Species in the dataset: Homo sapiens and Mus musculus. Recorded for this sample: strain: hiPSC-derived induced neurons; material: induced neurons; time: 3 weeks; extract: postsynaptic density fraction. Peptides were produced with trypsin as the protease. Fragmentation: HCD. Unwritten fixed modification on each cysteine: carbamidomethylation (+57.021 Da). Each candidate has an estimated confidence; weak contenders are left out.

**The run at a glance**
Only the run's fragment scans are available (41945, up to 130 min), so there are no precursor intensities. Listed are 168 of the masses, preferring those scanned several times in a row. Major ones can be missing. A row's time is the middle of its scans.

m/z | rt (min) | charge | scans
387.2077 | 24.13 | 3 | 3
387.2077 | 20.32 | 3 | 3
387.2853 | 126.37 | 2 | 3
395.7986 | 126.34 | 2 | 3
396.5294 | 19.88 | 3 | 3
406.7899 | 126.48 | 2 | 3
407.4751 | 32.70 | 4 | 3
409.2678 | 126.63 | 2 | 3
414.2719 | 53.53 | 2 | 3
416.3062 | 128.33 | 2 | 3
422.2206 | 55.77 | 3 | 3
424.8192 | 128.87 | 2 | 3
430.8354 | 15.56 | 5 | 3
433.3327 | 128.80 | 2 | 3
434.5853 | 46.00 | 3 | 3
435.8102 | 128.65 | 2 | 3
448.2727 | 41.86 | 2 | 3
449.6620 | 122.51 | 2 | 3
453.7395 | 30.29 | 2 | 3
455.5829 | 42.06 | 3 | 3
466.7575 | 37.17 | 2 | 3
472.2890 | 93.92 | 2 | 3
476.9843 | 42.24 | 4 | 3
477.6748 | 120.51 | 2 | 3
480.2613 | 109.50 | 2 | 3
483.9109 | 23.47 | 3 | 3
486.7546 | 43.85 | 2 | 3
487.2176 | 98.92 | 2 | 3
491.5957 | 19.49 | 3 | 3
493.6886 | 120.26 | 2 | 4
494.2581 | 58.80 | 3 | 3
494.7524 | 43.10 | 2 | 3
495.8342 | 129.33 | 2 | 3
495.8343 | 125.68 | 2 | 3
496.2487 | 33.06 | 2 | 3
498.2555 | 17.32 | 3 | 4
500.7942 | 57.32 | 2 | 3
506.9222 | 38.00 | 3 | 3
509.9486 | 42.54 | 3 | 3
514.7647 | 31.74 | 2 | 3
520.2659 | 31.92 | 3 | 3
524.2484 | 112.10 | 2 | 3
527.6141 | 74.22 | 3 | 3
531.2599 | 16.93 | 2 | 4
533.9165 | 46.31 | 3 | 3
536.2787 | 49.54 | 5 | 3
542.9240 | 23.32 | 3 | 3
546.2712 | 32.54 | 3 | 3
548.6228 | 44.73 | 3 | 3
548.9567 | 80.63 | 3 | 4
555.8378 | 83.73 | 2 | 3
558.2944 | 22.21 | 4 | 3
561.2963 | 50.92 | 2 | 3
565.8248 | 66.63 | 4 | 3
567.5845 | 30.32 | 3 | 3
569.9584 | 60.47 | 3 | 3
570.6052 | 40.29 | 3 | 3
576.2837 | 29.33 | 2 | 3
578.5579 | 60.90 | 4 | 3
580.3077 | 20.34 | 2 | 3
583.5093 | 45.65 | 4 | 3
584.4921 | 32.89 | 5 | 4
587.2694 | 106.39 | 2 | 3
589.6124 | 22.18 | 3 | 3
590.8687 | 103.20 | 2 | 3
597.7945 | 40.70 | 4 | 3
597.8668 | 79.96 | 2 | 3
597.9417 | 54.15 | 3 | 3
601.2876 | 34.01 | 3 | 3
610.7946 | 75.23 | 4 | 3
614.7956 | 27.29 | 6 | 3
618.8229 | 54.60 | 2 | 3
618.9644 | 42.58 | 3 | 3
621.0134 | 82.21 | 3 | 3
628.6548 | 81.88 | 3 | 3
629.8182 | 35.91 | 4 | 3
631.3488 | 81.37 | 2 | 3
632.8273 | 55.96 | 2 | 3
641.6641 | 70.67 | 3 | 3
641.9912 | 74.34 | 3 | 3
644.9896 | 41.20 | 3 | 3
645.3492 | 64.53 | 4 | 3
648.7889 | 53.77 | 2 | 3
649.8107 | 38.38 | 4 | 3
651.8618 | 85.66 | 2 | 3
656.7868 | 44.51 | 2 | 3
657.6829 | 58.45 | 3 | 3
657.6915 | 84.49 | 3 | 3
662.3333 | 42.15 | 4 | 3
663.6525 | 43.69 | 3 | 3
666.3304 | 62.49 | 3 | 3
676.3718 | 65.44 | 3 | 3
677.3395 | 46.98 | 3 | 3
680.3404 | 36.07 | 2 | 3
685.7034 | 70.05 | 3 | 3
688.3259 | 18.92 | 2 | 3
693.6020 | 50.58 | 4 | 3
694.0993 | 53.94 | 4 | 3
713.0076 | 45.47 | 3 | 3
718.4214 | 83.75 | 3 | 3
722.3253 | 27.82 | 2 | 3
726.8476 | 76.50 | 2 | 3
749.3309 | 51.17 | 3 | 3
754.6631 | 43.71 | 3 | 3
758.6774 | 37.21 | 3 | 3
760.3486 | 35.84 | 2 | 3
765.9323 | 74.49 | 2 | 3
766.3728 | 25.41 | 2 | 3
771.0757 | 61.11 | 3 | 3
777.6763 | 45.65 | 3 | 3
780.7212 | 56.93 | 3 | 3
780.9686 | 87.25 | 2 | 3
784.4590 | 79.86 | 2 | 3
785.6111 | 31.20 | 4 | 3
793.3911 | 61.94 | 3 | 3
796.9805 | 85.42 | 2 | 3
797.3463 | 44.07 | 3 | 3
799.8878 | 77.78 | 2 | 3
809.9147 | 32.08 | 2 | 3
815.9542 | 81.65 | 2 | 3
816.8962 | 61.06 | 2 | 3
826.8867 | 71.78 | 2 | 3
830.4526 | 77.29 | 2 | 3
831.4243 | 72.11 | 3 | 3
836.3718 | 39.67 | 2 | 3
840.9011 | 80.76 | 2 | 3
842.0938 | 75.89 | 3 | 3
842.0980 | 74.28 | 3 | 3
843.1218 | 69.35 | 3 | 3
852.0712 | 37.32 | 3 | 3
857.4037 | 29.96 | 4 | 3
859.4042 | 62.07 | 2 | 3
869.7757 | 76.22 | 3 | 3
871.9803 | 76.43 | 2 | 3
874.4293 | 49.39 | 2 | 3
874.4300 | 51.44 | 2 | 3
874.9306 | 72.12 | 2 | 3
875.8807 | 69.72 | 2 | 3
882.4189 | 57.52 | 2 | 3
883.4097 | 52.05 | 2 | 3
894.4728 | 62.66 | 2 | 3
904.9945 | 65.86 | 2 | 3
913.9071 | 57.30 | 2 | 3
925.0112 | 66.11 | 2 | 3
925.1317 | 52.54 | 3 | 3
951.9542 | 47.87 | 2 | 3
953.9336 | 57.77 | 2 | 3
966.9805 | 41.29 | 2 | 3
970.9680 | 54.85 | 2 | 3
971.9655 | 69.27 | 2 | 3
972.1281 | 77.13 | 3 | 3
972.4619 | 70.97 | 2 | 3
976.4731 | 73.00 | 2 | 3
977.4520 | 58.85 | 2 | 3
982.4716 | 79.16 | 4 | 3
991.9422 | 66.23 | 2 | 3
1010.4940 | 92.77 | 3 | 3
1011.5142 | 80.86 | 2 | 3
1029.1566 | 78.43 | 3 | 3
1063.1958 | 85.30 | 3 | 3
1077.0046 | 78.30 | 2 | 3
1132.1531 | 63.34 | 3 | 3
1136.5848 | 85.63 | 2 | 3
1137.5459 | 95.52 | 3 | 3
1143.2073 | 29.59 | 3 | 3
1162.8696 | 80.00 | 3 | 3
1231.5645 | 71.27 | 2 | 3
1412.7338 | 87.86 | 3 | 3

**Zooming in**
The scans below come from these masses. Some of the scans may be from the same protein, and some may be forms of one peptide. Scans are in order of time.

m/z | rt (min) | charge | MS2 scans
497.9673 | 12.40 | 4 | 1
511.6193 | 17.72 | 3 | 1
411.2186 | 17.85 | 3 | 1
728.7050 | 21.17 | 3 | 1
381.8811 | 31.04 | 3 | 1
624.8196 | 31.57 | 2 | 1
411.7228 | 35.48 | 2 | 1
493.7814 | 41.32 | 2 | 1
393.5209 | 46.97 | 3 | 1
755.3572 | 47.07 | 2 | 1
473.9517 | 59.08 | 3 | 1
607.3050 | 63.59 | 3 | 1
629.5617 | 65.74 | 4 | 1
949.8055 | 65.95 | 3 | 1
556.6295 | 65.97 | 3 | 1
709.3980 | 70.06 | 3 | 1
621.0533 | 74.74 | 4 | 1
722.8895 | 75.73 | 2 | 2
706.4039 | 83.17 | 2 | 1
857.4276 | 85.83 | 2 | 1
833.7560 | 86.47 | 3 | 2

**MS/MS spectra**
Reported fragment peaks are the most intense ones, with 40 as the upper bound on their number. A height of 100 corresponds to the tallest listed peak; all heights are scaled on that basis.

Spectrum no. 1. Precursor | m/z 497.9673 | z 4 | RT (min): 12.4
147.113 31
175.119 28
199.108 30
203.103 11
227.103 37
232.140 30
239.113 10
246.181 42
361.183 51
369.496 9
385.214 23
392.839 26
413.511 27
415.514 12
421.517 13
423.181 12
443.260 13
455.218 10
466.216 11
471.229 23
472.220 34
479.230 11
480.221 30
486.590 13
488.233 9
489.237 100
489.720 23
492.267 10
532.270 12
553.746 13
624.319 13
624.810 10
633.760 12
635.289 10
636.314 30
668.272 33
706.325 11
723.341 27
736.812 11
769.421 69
Proposed peptides:
  HTCTSRPHECSFQEGR (confident)
Source protein: Plexin-A3 (PLXNA3, P51805)
Annotated peaks: y1 175.119, y2 232.140, b2 239.113, y3 361.183, b9^3 369.496, y4-H2O 471.229, y4-NH3 472.220, b8-H2O^2 480.221, y4 489.237, b9^2 553.746, b10^2 633.760, y5 636.314, b11-H2O^2 668.272, y6-NH3 706.325, y6 723.341, y12-NH3^2 736.812

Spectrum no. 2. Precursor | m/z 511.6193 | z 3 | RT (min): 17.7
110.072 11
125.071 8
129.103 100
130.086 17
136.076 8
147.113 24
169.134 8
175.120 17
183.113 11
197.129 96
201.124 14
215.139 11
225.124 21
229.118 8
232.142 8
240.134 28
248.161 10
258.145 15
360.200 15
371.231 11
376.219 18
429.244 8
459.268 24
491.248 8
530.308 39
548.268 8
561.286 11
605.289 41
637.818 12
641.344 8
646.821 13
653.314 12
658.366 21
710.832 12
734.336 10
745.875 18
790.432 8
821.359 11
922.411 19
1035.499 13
Proposed peptides:
  KIQTTTTTQAVQGR (fairly confident)
Source protein: Neurobeachin (NBEA, Q8NFP9)
Annotated peaks: y1 175.120, y2 232.142, y3 360.200, b8-H2O^2 429.244, y4 459.268, y5 530.308, y12-NH3^2 637.818, y6-NH3 641.344, y6 658.366

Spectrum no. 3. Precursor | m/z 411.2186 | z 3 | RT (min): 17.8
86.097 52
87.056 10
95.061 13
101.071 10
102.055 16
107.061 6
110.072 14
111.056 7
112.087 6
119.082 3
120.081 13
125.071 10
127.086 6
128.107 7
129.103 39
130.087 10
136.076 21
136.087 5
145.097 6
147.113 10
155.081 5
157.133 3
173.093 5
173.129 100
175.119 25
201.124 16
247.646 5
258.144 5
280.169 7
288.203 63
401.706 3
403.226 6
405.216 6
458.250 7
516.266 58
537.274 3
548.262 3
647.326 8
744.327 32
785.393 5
Proposed peptides:
  SITQQDRDLR (confident)
Source protein: Neurobeachin (NBEA, Q8NFP9)
Annotated peaks: imm(L/I) 86.097, imm(Q) 101.071, imm(R-NH3) 112.087, a2 173.129, y1 175.119, b2 201.124, y4^2 280.169, y2 288.203, y3 403.226, precursor-H2O^3 405.216, y8^2 516.266, y6-NH3 785.393

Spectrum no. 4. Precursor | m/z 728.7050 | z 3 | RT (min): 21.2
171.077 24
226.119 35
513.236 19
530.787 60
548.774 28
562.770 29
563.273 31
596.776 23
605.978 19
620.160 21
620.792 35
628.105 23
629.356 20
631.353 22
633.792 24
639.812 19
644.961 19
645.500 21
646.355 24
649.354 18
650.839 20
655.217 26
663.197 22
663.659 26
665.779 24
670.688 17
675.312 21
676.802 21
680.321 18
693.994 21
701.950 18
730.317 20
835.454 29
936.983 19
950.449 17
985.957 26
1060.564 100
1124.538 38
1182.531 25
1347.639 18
Proposed peptides:
  SSHGSSKPQEVPQSVTATAASK (tentative)
Source protein: Neurobeachin (NBEA, Q8NFP9), if the peptide is right
Annotated peaks: b10^2 513.236, y11^2 530.787, b11^2 562.770, b11^2 iso1 563.273, y7 649.354, y9 835.454, y19^2 936.983, y11 1060.564, b11 1124.538

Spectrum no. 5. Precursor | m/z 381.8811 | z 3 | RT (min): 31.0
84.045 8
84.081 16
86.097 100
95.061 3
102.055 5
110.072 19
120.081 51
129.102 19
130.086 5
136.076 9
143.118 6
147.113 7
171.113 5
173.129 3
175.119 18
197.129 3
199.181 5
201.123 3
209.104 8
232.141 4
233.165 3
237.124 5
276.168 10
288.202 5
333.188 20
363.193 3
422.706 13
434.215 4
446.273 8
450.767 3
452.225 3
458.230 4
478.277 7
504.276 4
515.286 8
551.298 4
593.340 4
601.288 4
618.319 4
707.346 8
Proposed peptides:
  QHSVVFIGTR (confident)
Source protein: Plexin-A3 (PLXNA3, P51805)
Annotated peaks: imm(Q-NH3) 84.045, imm(L/I) 86.097, imm(H) 110.072, imm(F) 120.081, internal IG-CO 143.118, internal IG 171.113, y1 175.119, y2 276.168, y3 333.188, b4-H2O 434.215, y4 446.273, b4 452.225, b5 551.298, y5 593.340

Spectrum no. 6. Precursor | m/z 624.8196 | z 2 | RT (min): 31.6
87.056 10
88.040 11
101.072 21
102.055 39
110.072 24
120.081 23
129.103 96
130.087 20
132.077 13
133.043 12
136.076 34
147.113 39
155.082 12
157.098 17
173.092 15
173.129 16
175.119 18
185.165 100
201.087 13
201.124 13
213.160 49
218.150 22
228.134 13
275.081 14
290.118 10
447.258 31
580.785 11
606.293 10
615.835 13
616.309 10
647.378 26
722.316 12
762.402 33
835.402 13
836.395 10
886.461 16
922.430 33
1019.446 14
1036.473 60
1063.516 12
Proposed peptides:
  VLNCDSITQAK (confident)
Source protein: Plexin-A3 (PLXNA3, P51805)
Annotated peaks: imm(N) 87.056, imm(D) 88.040, imm(Q) 101.072, y1-H2O 129.103, y1-NH3 130.087, imm(C(cam)) 133.043, y1 147.113, a2 185.165, y2-NH3 201.124, b2 213.160, y2 218.150, internal LN 228.134, internal NC 275.081, y4 447.258, precursor-NH3^2 616.309, y6 647.378, y7 762.402, y8 922.430, y9-NH3 1019.446, y9 1036.473

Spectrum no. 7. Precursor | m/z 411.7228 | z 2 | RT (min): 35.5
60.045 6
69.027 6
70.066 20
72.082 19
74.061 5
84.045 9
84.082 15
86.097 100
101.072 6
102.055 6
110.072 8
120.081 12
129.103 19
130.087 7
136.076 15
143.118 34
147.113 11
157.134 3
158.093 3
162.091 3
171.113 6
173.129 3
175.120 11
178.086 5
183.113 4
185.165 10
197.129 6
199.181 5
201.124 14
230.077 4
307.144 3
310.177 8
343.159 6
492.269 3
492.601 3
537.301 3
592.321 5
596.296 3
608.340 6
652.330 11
Proposed peptides: not identified

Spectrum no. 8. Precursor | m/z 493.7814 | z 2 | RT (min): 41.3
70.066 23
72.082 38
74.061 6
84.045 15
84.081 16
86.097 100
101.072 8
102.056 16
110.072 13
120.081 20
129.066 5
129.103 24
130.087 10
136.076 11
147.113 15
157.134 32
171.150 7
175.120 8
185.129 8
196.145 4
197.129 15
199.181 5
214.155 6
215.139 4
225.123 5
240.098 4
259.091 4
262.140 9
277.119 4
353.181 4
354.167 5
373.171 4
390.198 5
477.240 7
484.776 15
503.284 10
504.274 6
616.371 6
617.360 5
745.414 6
Proposed peptides:
  QLEILQDK (confident)
Source protein: Acid-sensing ion channel 1 (ASIC1, P78348)
Annotated peaks: imm(E-H2O) 84.045, imm(K-NH3) 84.081, imm(L/I) 86.097, a1 101.072, imm(E) 102.056, y1-H2O 129.103, y1-NH3 130.087, y1 147.113, a2 214.155, b2-NH3 225.123, y2 262.140, b3-H2O 353.181, b3-NH3 354.167, y3-NH3 373.171, y3 390.198, precursor-H2O^2 484.776, y4 503.284, y5 616.371, y6 745.414

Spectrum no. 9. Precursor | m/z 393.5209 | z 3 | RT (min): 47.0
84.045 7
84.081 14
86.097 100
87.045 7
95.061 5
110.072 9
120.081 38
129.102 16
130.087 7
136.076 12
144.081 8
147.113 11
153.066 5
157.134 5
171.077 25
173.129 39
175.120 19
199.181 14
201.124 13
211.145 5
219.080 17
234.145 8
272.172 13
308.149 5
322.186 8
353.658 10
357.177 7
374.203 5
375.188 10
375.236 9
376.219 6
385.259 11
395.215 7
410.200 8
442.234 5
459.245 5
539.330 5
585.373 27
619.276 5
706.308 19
Proposed peptides:
  DMLLSCHFR (confident)
Source protein: Acid-sensing ion channel 1 (ASIC1, P78348)
Annotated peaks: imm(L/I) 86.097, imm(H) 110.072, imm(F) 120.081, internal LS-CO 173.129, y1 175.120, internal LS 201.124, a2 219.080, y2 322.186, y5^2 353.658, y6^2 410.200, y3 459.245, y4 619.276, y5 706.308

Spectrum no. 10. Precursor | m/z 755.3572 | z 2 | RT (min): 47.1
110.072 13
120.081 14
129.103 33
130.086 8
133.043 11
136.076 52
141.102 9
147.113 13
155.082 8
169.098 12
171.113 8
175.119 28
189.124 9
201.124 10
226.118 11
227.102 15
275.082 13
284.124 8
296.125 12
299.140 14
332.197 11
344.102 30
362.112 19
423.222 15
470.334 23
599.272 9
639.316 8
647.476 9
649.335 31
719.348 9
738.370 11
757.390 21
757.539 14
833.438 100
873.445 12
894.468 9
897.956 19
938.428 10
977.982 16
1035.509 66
Proposed peptides:
  CNSIPAEYISAER (fairly confident)
Source protein: Plexin-A3 (PLXNA3, P51805)
Annotated peaks: a1 133.043, imm(Y) 136.076, y1 175.119, b2 275.082, b3-H2O 344.102, b3 362.112, y6 738.370, y9 1035.509

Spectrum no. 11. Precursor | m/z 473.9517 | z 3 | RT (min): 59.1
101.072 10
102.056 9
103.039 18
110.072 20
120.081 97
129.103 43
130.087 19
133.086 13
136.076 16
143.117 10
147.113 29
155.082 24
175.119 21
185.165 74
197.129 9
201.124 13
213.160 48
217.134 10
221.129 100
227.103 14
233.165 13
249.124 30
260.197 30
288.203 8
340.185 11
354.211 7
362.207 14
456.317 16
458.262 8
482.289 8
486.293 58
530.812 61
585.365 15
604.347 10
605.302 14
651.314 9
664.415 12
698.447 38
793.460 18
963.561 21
Proposed peptides:
  VLFPGIEAHPVLK (confident)
Source protein: Plexin-A3 (PLXNA3, P51805)
Annotated peaks: imm(E) 102.056, imm(H) 110.072, imm(F) 120.081, y1-H2O 129.103, y1-NH3 130.087, y1 147.113, internal PG 155.082, a2 185.165, internal PV 197.129, b2 213.160, y2 260.197, y10^3 354.211, y4 456.317, y9^2 482.289, y10^2 530.812, y11^2 604.347, internal PGIEAH 605.302, y6 664.415, y7 793.460, y9 963.561
Probable second peptide in the scan: TFLVPEIK, 2+, precursor 473.78. Ions: b2 249.124, b3 362.207, y4 486.293, y5 585.365, y6 698.447

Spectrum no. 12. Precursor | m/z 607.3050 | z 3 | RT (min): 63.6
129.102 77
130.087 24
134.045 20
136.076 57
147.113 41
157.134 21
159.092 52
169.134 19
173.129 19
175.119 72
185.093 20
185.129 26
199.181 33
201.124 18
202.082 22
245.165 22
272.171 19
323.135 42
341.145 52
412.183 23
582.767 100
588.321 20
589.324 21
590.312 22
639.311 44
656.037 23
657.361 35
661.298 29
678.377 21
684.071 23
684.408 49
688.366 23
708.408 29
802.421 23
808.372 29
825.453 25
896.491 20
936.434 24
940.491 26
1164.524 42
Proposed peptides:
  ETQAILPMQFHSFDR (fairly confident)
Source protein: Neurobeachin (NBEA, Q8NFP9)
Annotated peaks: y1 175.119, b3-H2O 341.145, b4-H2O 412.183, y9^2 582.767, y10^2 639.311, y5 661.298, y6 808.372, y7 936.434, y9 1164.524

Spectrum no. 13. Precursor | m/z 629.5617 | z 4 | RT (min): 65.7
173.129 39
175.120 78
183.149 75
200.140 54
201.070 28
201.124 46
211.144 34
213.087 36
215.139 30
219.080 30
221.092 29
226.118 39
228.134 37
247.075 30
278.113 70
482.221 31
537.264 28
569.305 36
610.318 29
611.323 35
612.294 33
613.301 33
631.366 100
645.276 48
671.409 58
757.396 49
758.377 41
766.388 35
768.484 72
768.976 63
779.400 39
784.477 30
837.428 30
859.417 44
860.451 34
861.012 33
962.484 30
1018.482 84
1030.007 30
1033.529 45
Proposed peptides:
  MDPLNNINVDKDKPYLYCFR (fairly confident)
Source protein: Neurobeachin (NBEA, Q8NFP9)
Annotated peaks: y1 175.120, a2 219.080, b2 247.075, y3 482.221, y4 645.276, y5 758.377, y13^2 859.417, y7 1018.482, y16^2 1030.007

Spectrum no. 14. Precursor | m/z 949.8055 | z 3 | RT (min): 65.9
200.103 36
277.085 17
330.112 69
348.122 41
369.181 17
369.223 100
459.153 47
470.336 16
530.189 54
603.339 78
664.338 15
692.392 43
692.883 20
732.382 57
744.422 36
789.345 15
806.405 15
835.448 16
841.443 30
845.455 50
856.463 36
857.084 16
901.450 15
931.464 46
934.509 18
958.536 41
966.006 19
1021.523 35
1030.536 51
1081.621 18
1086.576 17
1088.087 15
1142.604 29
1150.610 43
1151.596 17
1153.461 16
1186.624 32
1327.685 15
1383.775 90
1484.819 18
Proposed peptides:
  EAM[+15.9949]EAQIQNFGQTPSQLLIEPHPPR (confident)
Source protein: Neurobeachin (NBEA, Q8NFP9)
Annotated peaks: internal AQ 200.103, internal M[+15.9949]E 277.085, b3-H2O 330.112, b3 348.122, y3 369.223, b4-H2O 459.153, b5-H2O 530.189, y5 603.339, y12^2 692.392, y6 732.382, b7 789.345, y15^2 835.448, y7 845.455, y8 958.536, y17^2 966.006, y18-NH3^2 1021.523, y19^2 1086.576, y20^2 1150.610, y12 1383.775, y13 1484.819

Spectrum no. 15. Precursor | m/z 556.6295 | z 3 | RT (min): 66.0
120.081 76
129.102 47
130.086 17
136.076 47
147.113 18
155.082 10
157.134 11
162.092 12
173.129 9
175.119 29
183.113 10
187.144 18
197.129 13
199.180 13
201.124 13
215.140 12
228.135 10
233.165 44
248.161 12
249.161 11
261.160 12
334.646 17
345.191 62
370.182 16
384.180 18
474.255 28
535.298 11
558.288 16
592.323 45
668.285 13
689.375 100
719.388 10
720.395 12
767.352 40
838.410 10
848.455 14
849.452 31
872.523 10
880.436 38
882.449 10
Proposed peptides:
  [+42.0106]-LCSAHGVLVPGGFGVR (tentative)
Source protein: CTP synthase 1 (CTPS1, P17812), if the peptide is right
Annotated peaks: imm(F) 120.081, internal PG 155.082, y1 175.119, internal VP 197.129, b6^2 334.646, y7^2 345.191, b7^2 384.180, y5 535.298, b11-H2O^2 558.288, y6 592.323, b6 668.285, y7 689.375, b7 767.352, b8 880.436

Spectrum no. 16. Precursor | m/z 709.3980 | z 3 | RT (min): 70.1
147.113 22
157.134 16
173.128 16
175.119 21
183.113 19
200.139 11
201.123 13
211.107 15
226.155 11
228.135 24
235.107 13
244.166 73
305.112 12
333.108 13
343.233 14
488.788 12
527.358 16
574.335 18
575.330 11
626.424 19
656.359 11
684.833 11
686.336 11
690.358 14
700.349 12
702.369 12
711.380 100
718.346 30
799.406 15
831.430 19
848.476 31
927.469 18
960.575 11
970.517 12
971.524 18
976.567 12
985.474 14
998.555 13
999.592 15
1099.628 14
Proposed peptides:
  LNSLAHYQVTDGSLVALVPK isolated at M+1 (fairly confident)
Source protein: Plexin-A3 (PLXNA3, P51805)
Annotated peaks: y1 147.113, a2 200.139, b2-NH3 211.107, y2-H2O 226.155, b2 228.135, y2 244.166, y3 343.233, y5 527.358, y6 626.424, b13-H2O^2 684.833, b7 799.406, b8 927.469, y11 1099.628

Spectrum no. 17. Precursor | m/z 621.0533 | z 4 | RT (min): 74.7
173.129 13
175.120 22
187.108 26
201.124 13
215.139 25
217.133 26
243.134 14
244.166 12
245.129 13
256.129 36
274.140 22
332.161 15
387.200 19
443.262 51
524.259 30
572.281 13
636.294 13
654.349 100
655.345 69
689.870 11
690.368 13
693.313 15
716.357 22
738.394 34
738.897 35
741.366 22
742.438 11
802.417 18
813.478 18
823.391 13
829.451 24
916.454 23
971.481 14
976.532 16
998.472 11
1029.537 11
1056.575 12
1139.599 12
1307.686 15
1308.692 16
Proposed peptides:
  IEPFTTFFLNANDGKFDHPDR (fairly confident)
Source protein: Neurobeachin (NBEA, Q8NFP9)
Annotated peaks: y1 175.120, a2 215.139, b2 243.134, y3 387.200, y4 524.259, y11^2 636.294, y12^2 693.313, y14^2 823.391, y8 971.481
Probable second peptide in the scan: SVSIPAPAYYAHLVAFR, 3+, precursor 621.34. Ions: b2 187.108, b3 274.140, y6 742.438, y7 813.478, y8 976.532, y9 1139.599, y11 1307.686

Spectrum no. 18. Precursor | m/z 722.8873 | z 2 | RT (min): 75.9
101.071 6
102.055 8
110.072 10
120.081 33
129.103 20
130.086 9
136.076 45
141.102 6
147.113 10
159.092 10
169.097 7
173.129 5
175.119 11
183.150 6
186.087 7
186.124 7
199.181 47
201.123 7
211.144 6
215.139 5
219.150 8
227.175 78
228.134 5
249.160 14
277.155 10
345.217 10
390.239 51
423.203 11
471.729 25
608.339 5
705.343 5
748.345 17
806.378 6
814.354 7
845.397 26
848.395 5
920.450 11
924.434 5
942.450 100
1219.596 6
Proposed peptides:
  LIYLPPPWGTCK (confident)
Source protein: Acid-sensing ion channel 1 (ASIC1, P78348)
Annotated peaks: y1-H2O 129.103, y1-NH3 130.086, imm(Y) 136.076, y1 147.113, imm(W) 159.092, internal LP-CO 183.150, a2 199.181, internal LP 211.144, b2 227.175, internal IY-CO 249.160, internal IY 277.155, b3 390.239, y7^2 423.203, y8^2 471.729, y6 748.345, y7 845.397, y8-H2O 924.434, y8 942.450

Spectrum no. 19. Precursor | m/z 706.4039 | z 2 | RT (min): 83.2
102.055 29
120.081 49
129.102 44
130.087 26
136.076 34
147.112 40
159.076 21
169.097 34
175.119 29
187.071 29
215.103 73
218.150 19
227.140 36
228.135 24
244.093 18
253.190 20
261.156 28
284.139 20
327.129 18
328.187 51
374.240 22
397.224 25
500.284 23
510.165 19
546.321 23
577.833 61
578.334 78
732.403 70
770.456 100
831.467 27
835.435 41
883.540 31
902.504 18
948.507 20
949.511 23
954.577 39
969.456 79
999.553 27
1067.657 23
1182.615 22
Proposed peptides:
  GEGTLALPWLLNK (confident)
Source protein: Plexin-A3 (PLXNA3, P51805)
Annotated peaks: imm(E) 102.055, y1-H2O 129.102, y1-NH3 130.087, y1 147.112, a2 159.076, b2 187.071, b3 244.093, y2 261.156, b4-H2O 327.129, y3 374.240, internal LPW 397.224, y6 770.456, y7 883.540, y8 954.577, y9 1067.657

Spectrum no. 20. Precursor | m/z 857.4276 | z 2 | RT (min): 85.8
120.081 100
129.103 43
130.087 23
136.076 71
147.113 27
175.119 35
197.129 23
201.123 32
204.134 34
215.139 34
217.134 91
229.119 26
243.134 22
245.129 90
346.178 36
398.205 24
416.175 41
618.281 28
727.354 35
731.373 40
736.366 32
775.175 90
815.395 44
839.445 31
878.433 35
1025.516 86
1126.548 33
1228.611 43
Proposed peptides:
  IEPFTTFFLNANDGK (confident)
Source protein: Neurobeachin (NBEA, Q8NFP9)
Annotated peaks: imm(F) 120.081, y1-H2O 129.103, y1-NH3 130.087, y1 147.113, y2 204.134, a2 215.139, internal PF-CO 217.134, b2 243.134, internal PF 245.129, internal PFT 346.178, y4-NH3 416.175, y6 618.281, y13-H2O^2 727.354, y7 731.373, y13^2 736.366, y8 878.433, y9 1025.516, y10 1126.548

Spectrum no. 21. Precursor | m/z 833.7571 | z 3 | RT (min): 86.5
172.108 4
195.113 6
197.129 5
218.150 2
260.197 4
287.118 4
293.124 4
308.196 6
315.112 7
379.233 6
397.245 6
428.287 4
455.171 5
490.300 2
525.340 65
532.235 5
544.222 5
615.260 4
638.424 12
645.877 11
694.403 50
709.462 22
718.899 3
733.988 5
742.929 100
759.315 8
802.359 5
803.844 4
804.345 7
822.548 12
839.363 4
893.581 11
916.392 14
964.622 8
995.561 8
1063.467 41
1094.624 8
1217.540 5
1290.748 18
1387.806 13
Proposed peptides:
  HGPDTFFNFPGCSAAAIALPPIAK (confident)
Source protein: Neurobeachin (NBEA, Q8NFP9)
Annotated peaks: internal PP 195.113, y2 218.150, internal LPP 308.196, internal PGC 315.112, internal ALPP 379.233, y4 428.287, y5 525.340, b9^2 532.235, internal PGCSAA 544.222, y6 638.424, y7 709.462, y15^2 718.899, b14-H2O^2 759.315, b7 802.359, b15^2 803.844, b15^2 iso1 804.345, y8 822.548, b16^2 839.363, y9 893.581, b8 916.392, y10 964.622, b9 1063.467, b11 1217.540

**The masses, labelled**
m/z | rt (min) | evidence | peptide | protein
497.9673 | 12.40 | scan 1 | HTCTSRPHECSFQEGR | PLXNA3
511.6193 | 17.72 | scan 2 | KIQTTTTTQAVQGR | NBEA
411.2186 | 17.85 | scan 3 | SITQQDRDLR | NBEA
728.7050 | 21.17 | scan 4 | SSHGSSKPQEVPQSVTATAASK (uncertain) | NBEA, if the peptide is right
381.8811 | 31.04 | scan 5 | QHSVVFIGTR | PLXNA3
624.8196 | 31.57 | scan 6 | VLNCDSITQAK | PLXNA3
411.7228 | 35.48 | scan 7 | unknown | -
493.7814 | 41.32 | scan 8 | QLEILQDK | ASIC1
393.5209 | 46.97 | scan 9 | DMLLSCHFR | ASIC1
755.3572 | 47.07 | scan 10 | CNSIPAEYISAER | PLXNA3
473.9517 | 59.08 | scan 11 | VLFPGIEAHPVLK | PLXNA3
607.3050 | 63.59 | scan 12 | ETQAILPMQFHSFDR | NBEA
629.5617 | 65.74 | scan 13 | MDPLNNINVDKDKPYLYCFR | NBEA
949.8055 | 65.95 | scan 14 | EAM[+15.9949]EAQIQNFGQTPSQLLIEPHPPR | NBEA
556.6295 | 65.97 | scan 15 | [+42.0106]-LCSAHGVLVPGGFGVR (only a guess) | CTPS1, if the peptide is right
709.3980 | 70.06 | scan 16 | LNSLAHYQVTDGSLVALVPK isolated at M+1 | PLXNA3
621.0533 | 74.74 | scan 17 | IEPFTTFFLNANDGKFDHPDR | NBEA
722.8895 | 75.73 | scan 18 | LIYLPPPWGTCK | ASIC1
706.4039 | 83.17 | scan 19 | GEGTLALPWLLNK | PLXNA3
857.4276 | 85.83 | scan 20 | IEPFTTFFLNANDGK | NBEA
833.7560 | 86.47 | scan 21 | HGPDTFFNFPGCSAAAIALPPIAK | NBEA

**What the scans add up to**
- Scans 1, 5, 6, 10, 11, 16 and 19: 7 peptides of Plexin-A3 (PLXNA3, P51805). These scans cover residues 359-371, 424-433, 661-676, 881-893, 1306-1318, 1497-1507 and 1559-1578 of its 1871 residues.
- Scans 2, 3, 12, 13, 14, 17, 20 and 21: 8 peptides of Neurobeachin (NBEA, Q8NFP9). These scans cover residues 227-250, 265-284, 1279-1302, 1775-1789, 2392-2412 and 2539-2563 of its 2946 residues. Scan 4 may belong here too.
- Scans 8, 9 and 18: 3 peptides of Acid-sensing ion channel 1 (ASIC1, P78348). These scans cover residues 134-141, 167-175 and 280-291 of its 528 residues.